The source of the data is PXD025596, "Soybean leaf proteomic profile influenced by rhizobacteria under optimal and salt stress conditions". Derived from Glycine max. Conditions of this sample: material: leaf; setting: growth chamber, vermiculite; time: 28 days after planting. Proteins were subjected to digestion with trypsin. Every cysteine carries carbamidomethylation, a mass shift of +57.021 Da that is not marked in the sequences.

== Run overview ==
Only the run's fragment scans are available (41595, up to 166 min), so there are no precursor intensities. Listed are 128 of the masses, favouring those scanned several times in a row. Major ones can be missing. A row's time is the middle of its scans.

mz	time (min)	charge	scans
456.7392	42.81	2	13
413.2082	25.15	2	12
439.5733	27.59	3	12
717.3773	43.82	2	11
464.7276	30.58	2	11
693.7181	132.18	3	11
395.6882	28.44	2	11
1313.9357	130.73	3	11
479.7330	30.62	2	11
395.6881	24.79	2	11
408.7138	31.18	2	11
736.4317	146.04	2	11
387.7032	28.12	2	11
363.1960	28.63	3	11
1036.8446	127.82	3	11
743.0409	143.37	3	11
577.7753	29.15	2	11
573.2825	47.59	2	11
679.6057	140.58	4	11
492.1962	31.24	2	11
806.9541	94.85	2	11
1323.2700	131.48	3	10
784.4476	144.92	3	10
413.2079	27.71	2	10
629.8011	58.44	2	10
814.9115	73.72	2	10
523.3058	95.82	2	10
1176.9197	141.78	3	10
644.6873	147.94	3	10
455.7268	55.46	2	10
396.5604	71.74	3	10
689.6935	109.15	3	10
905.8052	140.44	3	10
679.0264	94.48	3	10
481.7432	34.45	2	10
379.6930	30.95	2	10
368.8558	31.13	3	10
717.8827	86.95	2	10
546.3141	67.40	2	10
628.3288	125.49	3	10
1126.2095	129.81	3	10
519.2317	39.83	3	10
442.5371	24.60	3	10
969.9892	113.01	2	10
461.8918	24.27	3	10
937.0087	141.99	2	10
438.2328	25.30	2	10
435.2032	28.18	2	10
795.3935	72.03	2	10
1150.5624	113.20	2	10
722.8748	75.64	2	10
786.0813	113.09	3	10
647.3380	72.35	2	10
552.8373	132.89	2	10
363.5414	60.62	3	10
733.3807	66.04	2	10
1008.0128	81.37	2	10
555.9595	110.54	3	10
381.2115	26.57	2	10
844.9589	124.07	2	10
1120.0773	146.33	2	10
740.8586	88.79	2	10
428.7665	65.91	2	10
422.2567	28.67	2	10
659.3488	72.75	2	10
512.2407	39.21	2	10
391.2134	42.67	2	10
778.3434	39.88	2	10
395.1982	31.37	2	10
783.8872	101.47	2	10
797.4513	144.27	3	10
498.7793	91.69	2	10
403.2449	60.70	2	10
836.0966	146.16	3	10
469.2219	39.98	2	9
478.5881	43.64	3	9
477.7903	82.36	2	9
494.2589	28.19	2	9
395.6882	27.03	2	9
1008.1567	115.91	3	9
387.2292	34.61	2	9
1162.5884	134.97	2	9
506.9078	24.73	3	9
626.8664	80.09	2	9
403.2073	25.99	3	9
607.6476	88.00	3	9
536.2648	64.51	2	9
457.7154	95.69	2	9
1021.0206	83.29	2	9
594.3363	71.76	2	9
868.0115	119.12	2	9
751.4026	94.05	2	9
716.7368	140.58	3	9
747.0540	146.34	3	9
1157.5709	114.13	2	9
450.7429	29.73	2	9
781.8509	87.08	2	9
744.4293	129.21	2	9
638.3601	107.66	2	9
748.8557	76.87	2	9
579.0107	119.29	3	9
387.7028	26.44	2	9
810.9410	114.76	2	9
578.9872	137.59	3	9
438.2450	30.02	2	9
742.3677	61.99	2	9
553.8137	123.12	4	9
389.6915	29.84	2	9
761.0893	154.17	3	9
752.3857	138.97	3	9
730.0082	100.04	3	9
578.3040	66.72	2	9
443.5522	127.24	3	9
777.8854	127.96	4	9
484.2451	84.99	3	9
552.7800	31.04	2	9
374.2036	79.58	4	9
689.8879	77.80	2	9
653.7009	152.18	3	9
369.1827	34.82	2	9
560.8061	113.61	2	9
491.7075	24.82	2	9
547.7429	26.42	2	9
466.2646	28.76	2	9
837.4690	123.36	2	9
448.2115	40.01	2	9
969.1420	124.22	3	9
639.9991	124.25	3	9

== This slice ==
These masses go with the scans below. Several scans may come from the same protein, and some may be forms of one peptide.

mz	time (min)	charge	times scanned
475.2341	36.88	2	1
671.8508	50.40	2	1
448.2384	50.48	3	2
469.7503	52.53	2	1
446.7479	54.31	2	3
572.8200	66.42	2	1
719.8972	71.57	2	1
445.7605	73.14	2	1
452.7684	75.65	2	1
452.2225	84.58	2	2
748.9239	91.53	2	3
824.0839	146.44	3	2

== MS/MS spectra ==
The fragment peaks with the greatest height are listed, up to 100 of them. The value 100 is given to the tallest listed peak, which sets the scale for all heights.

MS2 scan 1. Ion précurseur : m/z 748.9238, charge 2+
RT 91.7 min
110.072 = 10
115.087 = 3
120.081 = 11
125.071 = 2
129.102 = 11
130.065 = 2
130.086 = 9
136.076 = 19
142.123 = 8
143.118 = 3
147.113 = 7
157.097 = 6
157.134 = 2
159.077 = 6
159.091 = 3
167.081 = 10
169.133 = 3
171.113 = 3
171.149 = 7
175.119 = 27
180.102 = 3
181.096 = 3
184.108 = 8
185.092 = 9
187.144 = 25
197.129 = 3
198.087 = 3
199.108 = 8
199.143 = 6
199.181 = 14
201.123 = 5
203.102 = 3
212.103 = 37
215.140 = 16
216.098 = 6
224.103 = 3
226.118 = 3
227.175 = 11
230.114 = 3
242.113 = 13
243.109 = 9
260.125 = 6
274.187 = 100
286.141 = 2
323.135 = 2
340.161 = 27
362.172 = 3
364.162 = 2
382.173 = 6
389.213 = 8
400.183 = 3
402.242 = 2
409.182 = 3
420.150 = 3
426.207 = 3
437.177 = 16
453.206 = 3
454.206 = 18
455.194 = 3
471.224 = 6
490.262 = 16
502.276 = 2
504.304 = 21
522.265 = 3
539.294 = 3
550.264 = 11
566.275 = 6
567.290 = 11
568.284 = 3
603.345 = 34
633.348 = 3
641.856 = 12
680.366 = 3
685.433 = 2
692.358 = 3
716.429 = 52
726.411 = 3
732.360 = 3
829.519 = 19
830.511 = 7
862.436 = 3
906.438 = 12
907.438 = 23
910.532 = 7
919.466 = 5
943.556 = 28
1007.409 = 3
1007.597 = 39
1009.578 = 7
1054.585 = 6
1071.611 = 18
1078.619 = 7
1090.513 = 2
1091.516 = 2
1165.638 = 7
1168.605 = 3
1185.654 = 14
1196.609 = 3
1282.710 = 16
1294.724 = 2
Peptide call: ITPNQNIILTDVR (firm, 99%)
From: Sulfite reductase [ferredoxin], chloroplastic (SIR, Q9AWB2)
Peak annotations:
int. TP-CO: 171.113
y1: 175.119
int. TP-H2O: 181.096
int. PN-CO: 184.108
a2: 187.144
b2-H2O: 197.129
int. TP: 199.108
int. II-CO: 199.181
int. PN: 212.103
b2: 215.140
int. II: 227.175
int. NQ: 243.109
y2: 274.187
int. PNQ: 340.161
y3: 389.213
int. PNQN: 454.206
y4: 490.262
int. PNQNI: 567.290
y5: 603.345
y11-NH3(2+): 633.348
y11(2+): 641.856
y6: 716.429
y7: 829.519
y8: 943.556
b9: 1007.597
y9-NH3: 1054.585
y9: 1071.611
y10: 1185.654
y11: 1282.710

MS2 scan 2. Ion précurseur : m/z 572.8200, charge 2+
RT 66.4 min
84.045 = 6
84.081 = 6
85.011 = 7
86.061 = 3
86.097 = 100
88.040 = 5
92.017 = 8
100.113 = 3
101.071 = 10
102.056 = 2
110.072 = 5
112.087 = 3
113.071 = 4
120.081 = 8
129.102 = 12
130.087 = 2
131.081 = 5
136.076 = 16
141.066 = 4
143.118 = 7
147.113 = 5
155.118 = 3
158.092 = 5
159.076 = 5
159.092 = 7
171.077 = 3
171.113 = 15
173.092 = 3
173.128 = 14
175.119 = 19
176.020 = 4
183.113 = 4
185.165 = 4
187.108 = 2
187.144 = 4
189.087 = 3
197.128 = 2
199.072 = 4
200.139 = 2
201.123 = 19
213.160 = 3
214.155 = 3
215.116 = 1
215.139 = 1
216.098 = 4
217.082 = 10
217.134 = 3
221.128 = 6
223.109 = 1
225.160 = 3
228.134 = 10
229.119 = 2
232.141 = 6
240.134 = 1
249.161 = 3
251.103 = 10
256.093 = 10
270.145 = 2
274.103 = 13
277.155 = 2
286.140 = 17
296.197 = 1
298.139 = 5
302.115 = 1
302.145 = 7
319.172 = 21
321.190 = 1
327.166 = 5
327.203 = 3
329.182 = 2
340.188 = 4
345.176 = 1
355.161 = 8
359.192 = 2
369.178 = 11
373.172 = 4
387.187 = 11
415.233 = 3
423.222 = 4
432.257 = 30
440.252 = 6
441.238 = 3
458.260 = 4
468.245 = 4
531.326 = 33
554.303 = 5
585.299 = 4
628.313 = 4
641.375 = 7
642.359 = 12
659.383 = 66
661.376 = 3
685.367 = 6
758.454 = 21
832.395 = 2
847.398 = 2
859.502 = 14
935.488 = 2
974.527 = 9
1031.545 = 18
Peptide call: LGDTVQVISGR (firm, 99%)
From: KOW domain-containing protein (LOC100500009, A0A0R0HID3)
Peak annotations:
imm. Q-NH3: 84.045
imm. L/I: 86.097
imm. D: 88.040
imm. Q: 101.071
imm. R-NH3: 112.087
a2: 143.118
y1-NH3: 158.092
b2: 171.113
int. TV-CO: 173.128
y1: 175.119
int. TV-H2O: 183.113
int. VI-CO: 185.165
int. DT-CO: 189.087
int. DT-H2O: 199.072
int. VQ-CO: 200.139
int. TV: 201.123
int. VI: 213.160
y2-NH3: 215.116
int. DT: 217.082
int. VQ: 228.134
y2: 232.141
int. GDT-H2O: 256.093
int. GDT: 274.103
b3: 286.140
y3-NH3: 302.145
y3: 319.172
y6-H2O(2+): 321.190
int. VQV: 327.203
int. TVQ: 329.182
a4: 359.192
b4-H2O: 369.178
int. GDTV: 373.172
b4: 387.187
y4-NH3: 415.233
y4: 432.257
b5-H2O: 468.245
y5: 531.326
y6-H2O: 641.375
y6-NH3: 642.359
y6: 659.383
y7: 758.454
y8: 859.502
y9: 974.527
y10: 1031.545

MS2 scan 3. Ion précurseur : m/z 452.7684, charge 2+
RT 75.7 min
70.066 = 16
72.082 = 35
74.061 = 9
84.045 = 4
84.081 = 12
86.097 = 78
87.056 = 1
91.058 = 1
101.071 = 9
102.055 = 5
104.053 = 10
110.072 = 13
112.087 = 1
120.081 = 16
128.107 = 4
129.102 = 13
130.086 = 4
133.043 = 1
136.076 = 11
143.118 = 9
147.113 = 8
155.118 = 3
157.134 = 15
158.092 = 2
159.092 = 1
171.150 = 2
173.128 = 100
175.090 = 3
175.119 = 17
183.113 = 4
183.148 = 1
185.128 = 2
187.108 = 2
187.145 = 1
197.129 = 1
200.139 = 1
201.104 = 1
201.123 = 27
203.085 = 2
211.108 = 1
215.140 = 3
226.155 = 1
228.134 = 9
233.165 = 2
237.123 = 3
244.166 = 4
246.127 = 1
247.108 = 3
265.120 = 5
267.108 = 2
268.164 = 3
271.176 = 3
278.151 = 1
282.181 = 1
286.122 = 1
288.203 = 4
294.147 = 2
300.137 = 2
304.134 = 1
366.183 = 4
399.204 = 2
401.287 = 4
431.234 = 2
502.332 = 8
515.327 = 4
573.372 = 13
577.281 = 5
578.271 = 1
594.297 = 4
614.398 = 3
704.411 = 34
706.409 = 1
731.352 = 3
Peptide call: TVMATIIR (firm, 99%)
From: a variant or close relative of Sulfite reductase [ferredoxin], chloroplastic (SIR, Q9AWB2)
Peak annotations:
imm. V: 72.082
a1: 74.061
imm. L/I: 86.097
imm. M: 104.053
imm. R-NH3: 112.087
y1-NH3: 158.092
a2: 173.128
int. MA-CO: 175.090
y1: 175.119
b2-H2O: 183.113
int. TI-CO: 187.145
int. TI-H2O: 197.129
b2: 201.123
int. MA: 203.085
int. TI: 215.140
y2-NH3: 271.176
int. MAT-H2O: 286.122
y2: 288.203
int. MAT: 304.134
y3: 401.287
y4: 502.332
y5: 573.372
y6: 704.411

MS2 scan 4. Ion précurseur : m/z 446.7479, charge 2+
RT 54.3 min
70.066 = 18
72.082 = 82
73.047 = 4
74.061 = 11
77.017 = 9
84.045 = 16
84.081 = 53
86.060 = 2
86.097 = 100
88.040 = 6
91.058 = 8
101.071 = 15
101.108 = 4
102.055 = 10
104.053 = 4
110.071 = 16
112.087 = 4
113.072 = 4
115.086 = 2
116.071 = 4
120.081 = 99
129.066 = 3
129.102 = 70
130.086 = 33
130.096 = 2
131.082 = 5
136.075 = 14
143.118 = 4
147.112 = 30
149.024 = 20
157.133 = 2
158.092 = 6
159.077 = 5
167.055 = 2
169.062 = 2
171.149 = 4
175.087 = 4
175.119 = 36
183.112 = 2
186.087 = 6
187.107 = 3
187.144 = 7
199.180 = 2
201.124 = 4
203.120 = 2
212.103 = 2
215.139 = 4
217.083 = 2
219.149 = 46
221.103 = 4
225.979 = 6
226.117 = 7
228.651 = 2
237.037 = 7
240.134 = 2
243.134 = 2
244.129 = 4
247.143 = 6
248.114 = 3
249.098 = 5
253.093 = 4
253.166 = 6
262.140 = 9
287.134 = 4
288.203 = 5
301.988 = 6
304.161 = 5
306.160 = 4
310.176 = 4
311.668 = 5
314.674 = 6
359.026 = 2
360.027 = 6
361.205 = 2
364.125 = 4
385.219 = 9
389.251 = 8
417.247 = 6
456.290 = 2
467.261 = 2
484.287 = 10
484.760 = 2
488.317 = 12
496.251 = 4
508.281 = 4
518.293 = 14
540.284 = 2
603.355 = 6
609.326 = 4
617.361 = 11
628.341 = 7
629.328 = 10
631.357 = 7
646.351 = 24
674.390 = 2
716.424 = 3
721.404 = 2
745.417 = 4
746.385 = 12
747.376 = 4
Peptide call: no peptide assigned

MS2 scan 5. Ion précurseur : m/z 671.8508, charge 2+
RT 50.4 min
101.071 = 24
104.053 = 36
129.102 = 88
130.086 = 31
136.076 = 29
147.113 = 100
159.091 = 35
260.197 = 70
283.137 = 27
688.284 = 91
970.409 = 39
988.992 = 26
Peptide call: SREEGEPGQIIK (good, 90%)
From: KOW domain-containing protein (LOC100500009, A0A0R0HID3)
Peak annotations:
imm. Q: 101.071
y1-H2O: 129.102
y1-NH3: 130.086
y1: 147.113
y2: 260.197
b6: 688.284
b9: 970.409

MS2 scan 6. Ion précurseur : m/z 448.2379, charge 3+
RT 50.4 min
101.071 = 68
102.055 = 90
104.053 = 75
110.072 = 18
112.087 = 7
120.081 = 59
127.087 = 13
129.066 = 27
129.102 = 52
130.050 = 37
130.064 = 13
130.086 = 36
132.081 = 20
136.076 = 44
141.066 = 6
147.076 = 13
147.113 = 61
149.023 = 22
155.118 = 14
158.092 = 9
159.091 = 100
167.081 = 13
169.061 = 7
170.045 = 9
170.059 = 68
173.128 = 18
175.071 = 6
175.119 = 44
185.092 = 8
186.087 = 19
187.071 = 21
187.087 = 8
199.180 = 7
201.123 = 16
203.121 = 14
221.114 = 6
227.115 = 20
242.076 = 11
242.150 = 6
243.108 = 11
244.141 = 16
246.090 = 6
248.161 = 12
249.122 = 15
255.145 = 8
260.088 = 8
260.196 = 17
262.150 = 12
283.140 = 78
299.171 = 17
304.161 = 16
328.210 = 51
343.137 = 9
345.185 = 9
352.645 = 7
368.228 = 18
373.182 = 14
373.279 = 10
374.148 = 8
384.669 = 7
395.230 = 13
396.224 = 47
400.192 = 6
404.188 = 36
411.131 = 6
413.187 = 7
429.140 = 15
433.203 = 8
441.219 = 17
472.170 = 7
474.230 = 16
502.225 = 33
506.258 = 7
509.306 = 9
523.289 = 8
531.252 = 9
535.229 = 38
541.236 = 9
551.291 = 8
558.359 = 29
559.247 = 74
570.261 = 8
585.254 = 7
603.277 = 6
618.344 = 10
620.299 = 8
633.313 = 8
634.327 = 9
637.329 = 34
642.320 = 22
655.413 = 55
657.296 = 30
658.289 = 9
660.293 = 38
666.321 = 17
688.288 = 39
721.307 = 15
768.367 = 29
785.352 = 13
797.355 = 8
Same neutral mass as scan 5, at another charge and at about the same time. Recurring here: that scan's b6, y1 and y2.
Peptide call: SREEGEPGQIIK (firm, 99%)
From: KOW domain-containing protein (LOC100500009, A0A0R0HID3)
Peak annotations:
imm. Q: 101.071
imm. E: 102.055
imm. R-NH3: 112.087
y1-H2O: 129.102
y1-NH3: 130.086
y1: 147.113
b2-NH3: 227.115
b2: 244.141
y2: 260.196
int. PGQ: 283.140
int. GQI: 299.171
y6(2+): 328.210
a3: 345.185
b3: 373.182
y3: 373.279
int. PGQI: 396.224
a4: 474.230
b4: 502.225
int. PGQII: 509.306
a5: 531.252
b5-H2O: 541.236
y5: 558.359
b5: 559.247
y6: 655.413
a6: 660.293
b6: 688.288
Probable second peptide in the scan: WGSDLQSEHER, 3+, precursor 448.54. Ions: y1 175.119, y2 304.161, y3 441.219, y4 570.261, y5 657.296, y6 785.352

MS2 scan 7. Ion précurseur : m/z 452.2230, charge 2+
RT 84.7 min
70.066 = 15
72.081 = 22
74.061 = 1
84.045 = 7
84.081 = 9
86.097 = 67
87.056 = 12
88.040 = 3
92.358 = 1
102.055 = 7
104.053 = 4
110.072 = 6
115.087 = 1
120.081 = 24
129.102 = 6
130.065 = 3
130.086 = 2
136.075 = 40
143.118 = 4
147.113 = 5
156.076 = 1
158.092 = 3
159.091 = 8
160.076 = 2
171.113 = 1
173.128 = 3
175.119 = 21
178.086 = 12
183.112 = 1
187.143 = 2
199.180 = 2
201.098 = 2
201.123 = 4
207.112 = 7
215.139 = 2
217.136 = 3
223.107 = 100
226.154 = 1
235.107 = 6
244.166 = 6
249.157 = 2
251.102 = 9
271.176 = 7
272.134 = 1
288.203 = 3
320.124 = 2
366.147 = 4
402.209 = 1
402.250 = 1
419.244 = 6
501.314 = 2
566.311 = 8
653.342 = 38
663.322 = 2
Peptide call: SYSFMIR (firm, 99%)
From: Sulfite reductase [ferredoxin], chloroplastic (SIR, Q9AWB2)
Peak annotations:
imm. L/I: 86.097
imm. M: 104.053
imm. F: 120.081
imm. Y: 136.075
y1-NH3: 158.092
y1: 175.119
int. SF-CO: 207.112
a2: 223.107
int. SF: 235.107
b2: 251.102
y2-NH3: 271.176
y2: 288.203
b3-H2O: 320.124
int. SFM: 366.147
y3: 419.244
y4: 566.311
y5: 653.342

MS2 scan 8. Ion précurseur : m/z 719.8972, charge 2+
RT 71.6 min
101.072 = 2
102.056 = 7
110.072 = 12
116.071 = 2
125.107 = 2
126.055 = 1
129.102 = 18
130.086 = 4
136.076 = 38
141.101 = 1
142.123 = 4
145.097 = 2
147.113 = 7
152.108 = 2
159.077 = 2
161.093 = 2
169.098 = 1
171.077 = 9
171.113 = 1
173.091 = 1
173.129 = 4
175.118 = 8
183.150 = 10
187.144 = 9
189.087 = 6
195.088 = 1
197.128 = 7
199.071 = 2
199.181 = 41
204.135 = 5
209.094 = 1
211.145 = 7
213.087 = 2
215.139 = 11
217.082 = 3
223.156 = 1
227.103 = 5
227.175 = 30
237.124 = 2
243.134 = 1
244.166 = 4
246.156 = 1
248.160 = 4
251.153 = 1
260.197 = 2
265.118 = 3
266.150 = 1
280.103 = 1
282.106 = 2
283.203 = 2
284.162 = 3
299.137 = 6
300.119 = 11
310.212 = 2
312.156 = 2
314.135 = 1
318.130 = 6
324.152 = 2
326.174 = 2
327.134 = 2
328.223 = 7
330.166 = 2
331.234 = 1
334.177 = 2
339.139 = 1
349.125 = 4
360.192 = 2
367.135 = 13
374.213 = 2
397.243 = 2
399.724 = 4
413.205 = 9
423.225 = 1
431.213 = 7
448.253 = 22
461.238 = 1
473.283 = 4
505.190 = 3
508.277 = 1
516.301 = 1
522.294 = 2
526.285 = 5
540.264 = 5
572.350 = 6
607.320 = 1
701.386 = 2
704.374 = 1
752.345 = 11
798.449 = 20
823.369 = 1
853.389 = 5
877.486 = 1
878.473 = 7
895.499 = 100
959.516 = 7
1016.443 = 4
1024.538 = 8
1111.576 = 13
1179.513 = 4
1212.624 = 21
Peptide call: ILTSEPPEVVQAR (firm, 99%)
From: Sulfite reductase [ferredoxin], chloroplastic (SIR, Q9AWB2)
Peak annotations:
imm. Q: 101.072
imm. E: 102.056
int. TS-CO: 161.093
int. TS-H2O: 171.077
y1: 175.118
int. LT-CO: 187.144
int. TS: 189.087
int. LT-H2O: 197.128
int. SE-H2O: 199.071
a2: 199.181
int. EP-H2O: 209.094
int. LT: 215.139
int. SE: 217.082
int. EP: 227.103
b2: 227.175
y2: 246.156
int. TSE-H2O: 300.119
b3-H2O: 310.212
int. SEP: 314.135
int. TSE: 318.130
int. EPP: 324.152
int. PEV: 326.174
b3: 328.223
y3: 374.213
b4-H2O: 397.243
y7(2+): 399.724
int. PPEV: 423.225
int. LTSE: 431.213
y8(2+): 448.253
y4: 473.283
int. PPEVV: 522.294
b5-H2O: 526.285
y5: 572.350
y6: 701.386
y7: 798.449
y8-H2O: 877.486
y8-NH3: 878.473
y8: 895.499
y9: 1024.538
y10: 1111.576
y11: 1212.624

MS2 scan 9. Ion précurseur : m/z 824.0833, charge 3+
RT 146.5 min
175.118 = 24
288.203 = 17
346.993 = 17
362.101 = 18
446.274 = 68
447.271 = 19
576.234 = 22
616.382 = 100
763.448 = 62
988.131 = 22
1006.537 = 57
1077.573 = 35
Peptide call: VSNQLYLTMDDLADQFGIGTLR (good, 90%)
From: Sulfite reductase [ferredoxin], chloroplastic (SIR, Q9AWB2)
Peak annotations:
y1: 175.118
y2: 288.203
int. MDD: 362.101
y4: 446.274
y6: 616.382
y7: 763.448
y9: 1006.537
y10: 1077.573

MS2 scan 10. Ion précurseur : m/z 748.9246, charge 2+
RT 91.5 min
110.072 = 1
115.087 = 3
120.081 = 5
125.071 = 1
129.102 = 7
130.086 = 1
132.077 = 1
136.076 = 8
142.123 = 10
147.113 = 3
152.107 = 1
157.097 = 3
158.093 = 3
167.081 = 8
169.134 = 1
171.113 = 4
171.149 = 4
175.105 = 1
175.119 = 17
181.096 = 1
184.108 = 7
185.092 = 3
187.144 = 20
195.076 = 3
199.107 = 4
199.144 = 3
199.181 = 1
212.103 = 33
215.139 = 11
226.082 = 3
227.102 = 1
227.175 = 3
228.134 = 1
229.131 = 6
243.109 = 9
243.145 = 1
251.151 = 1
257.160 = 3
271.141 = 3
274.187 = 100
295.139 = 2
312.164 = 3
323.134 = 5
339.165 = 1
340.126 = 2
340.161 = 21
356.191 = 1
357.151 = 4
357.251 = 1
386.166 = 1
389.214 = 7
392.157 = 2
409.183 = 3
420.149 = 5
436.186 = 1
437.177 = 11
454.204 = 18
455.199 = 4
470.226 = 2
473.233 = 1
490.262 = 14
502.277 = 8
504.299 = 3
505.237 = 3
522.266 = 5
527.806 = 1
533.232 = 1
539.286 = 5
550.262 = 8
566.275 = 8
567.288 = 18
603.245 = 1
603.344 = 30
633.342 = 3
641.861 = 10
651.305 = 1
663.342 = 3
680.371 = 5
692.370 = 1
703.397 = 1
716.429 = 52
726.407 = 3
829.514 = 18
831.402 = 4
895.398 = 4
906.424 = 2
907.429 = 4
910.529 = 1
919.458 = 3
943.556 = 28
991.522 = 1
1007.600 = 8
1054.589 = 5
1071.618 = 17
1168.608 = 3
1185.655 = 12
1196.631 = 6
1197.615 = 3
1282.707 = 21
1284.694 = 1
Same precursor as scan 1 and at about the same time. The peaks in common include scan 1's y5, y6, y7, y8, y9, y10, y11 and y11(2+).
Peptide call: ITPNQNIILTDVR (firm, 99%)
From: Sulfite reductase [ferredoxin], chloroplastic (SIR, Q9AWB2)
Peak annotations:
y1-NH3: 158.093
int. TP-CO: 171.113
y1: 175.119
int. TP-H2O: 181.096
int. PN-CO: 184.108
a2: 187.144
int. TP: 199.107
int. II-CO: 199.181
int. PN: 212.103
b2: 215.139
int. II: 227.175
int. NI: 228.134
int. NQ: 243.109
y2-NH3: 257.160
y2: 274.187
int. PNQ: 340.161
int. QNI: 356.191
int. NQN: 357.151
y3: 389.214
int. PNQN: 454.204
y4-NH3: 473.233
y4: 490.262
int. PNQNI: 567.288
y5: 603.344
y11-NH3(2+): 633.342
y11(2+): 641.861
b6-NH3: 651.305
int. PNQNII: 680.371
y6: 716.429
y7: 829.514
y8: 943.556
y9-NH3: 1054.589
y9: 1071.618
y10: 1185.655
y11: 1282.707

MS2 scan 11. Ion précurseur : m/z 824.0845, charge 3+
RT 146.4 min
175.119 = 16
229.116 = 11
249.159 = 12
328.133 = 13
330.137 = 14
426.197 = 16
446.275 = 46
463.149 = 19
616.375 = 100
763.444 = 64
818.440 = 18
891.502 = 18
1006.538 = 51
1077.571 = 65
Same precursor as scan 9 and at about the same time. The peaks in common include scan 9's y1, y4, y6, y7, y9 and y10.
Peptide call: VSNQLYLTMDDLADQFGIGTLR (good, 90%)
From: Sulfite reductase [ferredoxin], chloroplastic (SIR, Q9AWB2)
Peak annotations:
y1: 175.119
int. DL: 229.116
y4: 446.275
int. TMDD: 463.149
y6: 616.375
y7: 763.444
b7: 818.440
y8: 891.502
y9: 1006.538
y10: 1077.571

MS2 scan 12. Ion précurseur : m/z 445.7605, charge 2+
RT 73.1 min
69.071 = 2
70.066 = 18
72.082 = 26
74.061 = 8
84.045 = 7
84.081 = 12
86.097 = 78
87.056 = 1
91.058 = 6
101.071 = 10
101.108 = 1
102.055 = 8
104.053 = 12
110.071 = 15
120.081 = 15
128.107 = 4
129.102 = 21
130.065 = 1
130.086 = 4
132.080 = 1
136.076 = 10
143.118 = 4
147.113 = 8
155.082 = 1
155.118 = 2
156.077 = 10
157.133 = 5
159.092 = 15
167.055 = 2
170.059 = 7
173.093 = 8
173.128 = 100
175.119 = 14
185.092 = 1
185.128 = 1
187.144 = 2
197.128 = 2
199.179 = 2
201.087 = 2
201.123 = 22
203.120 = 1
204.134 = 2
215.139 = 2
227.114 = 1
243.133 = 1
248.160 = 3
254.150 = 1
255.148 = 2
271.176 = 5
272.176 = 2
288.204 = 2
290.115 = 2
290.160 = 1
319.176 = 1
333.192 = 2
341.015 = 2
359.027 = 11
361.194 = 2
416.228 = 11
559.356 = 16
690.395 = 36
Peptide call: TVMGTIIR (good, 90%)
From: Sulfite reductase [ferredoxin], chloroplastic (SIR, Q9AWB2)
Peak annotations:
imm. V: 72.082
a1: 74.061
imm. L/I: 86.097
imm. M: 104.053
a2: 173.128
y1: 175.119
int. TI-CO: 187.144
int. TI-H2O: 197.128
b2: 201.123
int. TI: 215.139
y2-NH3: 271.176
y2: 288.204
int. MGT: 290.115
y5: 559.356
y6: 690.395

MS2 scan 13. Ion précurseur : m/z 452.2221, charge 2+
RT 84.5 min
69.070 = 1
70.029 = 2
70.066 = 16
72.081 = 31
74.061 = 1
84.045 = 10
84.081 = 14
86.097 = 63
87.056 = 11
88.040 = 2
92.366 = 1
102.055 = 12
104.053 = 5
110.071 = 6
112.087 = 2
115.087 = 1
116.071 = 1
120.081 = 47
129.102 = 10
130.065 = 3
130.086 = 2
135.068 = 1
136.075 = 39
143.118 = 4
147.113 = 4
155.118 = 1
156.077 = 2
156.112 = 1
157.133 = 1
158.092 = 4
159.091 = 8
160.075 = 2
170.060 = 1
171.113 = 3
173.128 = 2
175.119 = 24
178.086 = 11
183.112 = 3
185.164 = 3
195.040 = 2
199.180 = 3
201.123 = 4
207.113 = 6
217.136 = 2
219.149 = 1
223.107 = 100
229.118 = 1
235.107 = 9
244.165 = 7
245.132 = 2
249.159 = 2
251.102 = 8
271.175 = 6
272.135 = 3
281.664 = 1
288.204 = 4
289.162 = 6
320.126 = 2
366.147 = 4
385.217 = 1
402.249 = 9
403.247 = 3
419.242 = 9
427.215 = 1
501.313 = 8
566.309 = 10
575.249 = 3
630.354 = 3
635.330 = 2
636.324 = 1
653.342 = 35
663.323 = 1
The same precursor as scan 7 and at about the same time. Recurring here: that scan's b2, y1, y2, y3, y4 and y5.
Peptide call: SYSFMIR (firm, 99%)
From: Sulfite reductase [ferredoxin], chloroplastic (SIR, Q9AWB2)
Peak annotations:
imm. L/I: 86.097
imm. M: 104.053
imm. R-NH3: 112.087
imm. F: 120.081
imm. Y: 136.075
y1-NH3: 158.092
y1: 175.119
int. SF-CO: 207.113
int. MI-CO: 217.136
a2: 223.107
int. SF: 235.107
int. MI: 245.132
b2: 251.102
y2-NH3: 271.175
y2: 288.204
b3-H2O: 320.126
int. SFM: 366.147
y3: 419.242
y4: 566.309
y5-H2O: 635.330
y5: 653.342

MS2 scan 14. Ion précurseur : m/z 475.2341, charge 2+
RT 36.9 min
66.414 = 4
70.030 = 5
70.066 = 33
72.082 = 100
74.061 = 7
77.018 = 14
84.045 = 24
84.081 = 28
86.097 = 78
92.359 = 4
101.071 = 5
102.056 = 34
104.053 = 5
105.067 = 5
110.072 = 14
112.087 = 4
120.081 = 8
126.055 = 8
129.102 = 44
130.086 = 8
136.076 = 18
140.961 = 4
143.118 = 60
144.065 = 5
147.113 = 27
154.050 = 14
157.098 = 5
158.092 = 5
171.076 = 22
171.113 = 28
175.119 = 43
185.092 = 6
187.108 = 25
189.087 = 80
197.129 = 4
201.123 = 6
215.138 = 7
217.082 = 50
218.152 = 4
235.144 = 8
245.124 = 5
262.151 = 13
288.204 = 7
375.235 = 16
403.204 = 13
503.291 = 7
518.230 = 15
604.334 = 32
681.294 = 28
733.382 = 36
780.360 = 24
Peptide call: SEETQLSR (firm, 99%)
From: ER membrane protein complex subunit 2 (LOC100791078, I1JRL7)
Peak annotations:
imm. T: 74.061
imm. E-H2O: 84.045
imm. L/I: 86.097
imm. Q: 101.071
imm. E: 102.056
imm. R-NH3: 112.087
y1-NH3: 158.092
y1: 175.119
a2: 189.087
b2: 217.082
y2-NH3: 245.124
y2: 262.151
y3: 375.235
y4: 503.291
y5: 604.334
y6: 733.382
Probable second peptide in the scan: AVVYDNNR, 2+, precursor 475.74. Ions: b2 171.113, y3 403.204, y4 518.230, y5 681.294, y6 780.360

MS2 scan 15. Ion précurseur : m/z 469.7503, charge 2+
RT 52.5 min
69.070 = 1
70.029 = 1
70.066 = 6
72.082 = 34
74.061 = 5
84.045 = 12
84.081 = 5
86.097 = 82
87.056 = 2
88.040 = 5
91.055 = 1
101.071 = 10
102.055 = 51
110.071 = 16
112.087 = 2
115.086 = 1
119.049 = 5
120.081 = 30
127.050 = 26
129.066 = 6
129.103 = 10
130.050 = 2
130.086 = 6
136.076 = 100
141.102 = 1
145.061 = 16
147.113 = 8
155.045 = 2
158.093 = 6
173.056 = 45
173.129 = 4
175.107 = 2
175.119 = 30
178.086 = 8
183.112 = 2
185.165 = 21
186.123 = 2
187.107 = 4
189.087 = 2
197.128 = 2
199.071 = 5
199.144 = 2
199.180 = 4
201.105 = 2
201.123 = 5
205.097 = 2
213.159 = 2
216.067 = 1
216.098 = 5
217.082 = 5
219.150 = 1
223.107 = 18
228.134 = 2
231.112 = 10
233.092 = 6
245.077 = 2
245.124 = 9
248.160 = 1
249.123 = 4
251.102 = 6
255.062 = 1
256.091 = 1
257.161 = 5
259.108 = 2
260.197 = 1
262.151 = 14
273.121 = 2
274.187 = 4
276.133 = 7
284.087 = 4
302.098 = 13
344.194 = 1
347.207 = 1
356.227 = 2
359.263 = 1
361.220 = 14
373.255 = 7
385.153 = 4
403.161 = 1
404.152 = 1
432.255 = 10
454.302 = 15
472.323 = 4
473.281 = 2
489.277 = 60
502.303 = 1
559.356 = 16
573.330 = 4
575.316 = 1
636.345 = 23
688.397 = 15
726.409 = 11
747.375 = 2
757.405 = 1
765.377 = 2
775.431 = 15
Peptide call: YSESVVVR (firm, 99%)
From: Sulfite reductase [ferredoxin], chloroplastic (SIR, Q9AWB2)
Peak annotations:
imm. V: 72.082
imm. E-H2O: 84.045
imm. E: 102.055
imm. R-NH3: 112.087
imm. Y: 136.076
y1-NH3: 158.093
y1: 175.119
a2: 223.107
b2-H2O: 233.092
b2: 251.102
y2-NH3: 257.161
y2: 274.187
y3-NH3: 356.227
y3: 373.255
y4: 472.323
y5: 559.356
y6: 688.397
y7: 775.431
Probable second peptide in the scan: GDEFGAVSR, 2+, precursor 469.22. Ions: b2 173.056, y2 262.151, b3 302.098, y3 361.220, y4 432.255, y5 489.277, y6 636.345

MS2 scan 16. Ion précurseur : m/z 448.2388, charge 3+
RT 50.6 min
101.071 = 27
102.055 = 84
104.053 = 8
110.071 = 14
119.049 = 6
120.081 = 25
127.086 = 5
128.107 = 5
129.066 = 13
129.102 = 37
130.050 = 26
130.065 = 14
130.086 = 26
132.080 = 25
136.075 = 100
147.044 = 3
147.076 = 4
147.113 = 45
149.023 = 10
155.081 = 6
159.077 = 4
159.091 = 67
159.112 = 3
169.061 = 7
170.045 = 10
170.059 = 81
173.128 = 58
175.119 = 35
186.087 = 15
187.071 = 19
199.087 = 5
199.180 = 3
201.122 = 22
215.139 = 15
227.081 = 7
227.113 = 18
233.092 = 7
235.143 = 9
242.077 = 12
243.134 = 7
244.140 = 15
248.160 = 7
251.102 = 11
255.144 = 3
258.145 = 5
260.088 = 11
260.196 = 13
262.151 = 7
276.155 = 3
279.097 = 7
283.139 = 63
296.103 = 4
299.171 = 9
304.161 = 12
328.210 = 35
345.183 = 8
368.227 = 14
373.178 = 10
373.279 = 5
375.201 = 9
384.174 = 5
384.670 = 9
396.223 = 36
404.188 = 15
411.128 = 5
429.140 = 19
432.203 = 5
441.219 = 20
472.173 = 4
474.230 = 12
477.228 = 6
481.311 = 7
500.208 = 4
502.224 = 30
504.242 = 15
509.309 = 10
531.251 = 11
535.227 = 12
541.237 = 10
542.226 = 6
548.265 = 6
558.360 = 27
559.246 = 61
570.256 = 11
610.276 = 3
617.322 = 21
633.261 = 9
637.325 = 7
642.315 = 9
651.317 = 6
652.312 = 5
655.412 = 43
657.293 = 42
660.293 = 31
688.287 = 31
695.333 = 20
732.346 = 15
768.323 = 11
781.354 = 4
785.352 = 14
Same precursor as scan 6 and at about the same time. Shared peaks include scan 6's b5, b6, y1, y2, y3, y5, y6 and y6(2+).
Peptide call: SREEGEPGQIIK (firm, 99%)
From: KOW domain-containing protein (LOC100500009, A0A0R0HID3)
Peak annotations:
imm. Q: 101.071
imm. E: 102.055
y1-H2O: 129.102
y1-NH3: 130.086
y1: 147.113
b2-NH3: 227.113
b2: 244.140
y2: 260.196
int. PGQ: 283.139
int. GQI: 299.171
y6(2+): 328.210
a3: 345.183
b3: 373.178
y3: 373.279
int. PGQI: 396.223
a4: 474.230
b4: 502.224
int. PGQII: 509.309
a5: 531.251
b5-H2O: 541.237
y5: 558.360
b5: 559.246
y6: 655.412
a6: 660.293
b6: 688.287

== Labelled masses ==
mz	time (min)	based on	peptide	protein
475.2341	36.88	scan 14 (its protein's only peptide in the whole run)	SEETQLSR	ER membrane protein complex subunit 2 (I1JRL7) (rests on one peptide)
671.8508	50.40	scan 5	SREEGEPGQIIK	KOW domain-containing protein (A0A0R0HID3)
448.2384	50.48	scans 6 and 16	SREEGEPGQIIK	KOW domain-containing protein (A0A0R0HID3)
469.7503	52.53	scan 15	YSESVVVR	SIR
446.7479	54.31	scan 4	unassigned	-
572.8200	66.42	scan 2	LGDTVQVISGR	KOW domain-containing protein (A0A0R0HID3)
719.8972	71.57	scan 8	ILTSEPPEVVQAR	SIR
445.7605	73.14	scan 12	TVMGTIIR	SIR
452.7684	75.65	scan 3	TVMATIIR	a variant or close relative of SIR
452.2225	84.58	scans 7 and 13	SYSFMIR	SIR
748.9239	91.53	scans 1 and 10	ITPNQNIILTDVR	SIR
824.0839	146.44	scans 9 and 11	VSNQLYLTMDDLADQFGIGTLR	SIR

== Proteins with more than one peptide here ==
- Scans 1, 3, 7, 8, 9, 10, 11, 12, 13 and 15: 7 peptides of Sulfite reductase [ferredoxin], chloroplastic (SIR, Q9AWB2) or of its close relatives.
- Scans 2, 5, 6 and 16: 2 peptides of KOW domain-containing protein (LOC100500009, A0A0R0HID3). These scans cover residues 73-83 and 115-126 of its 194 residues.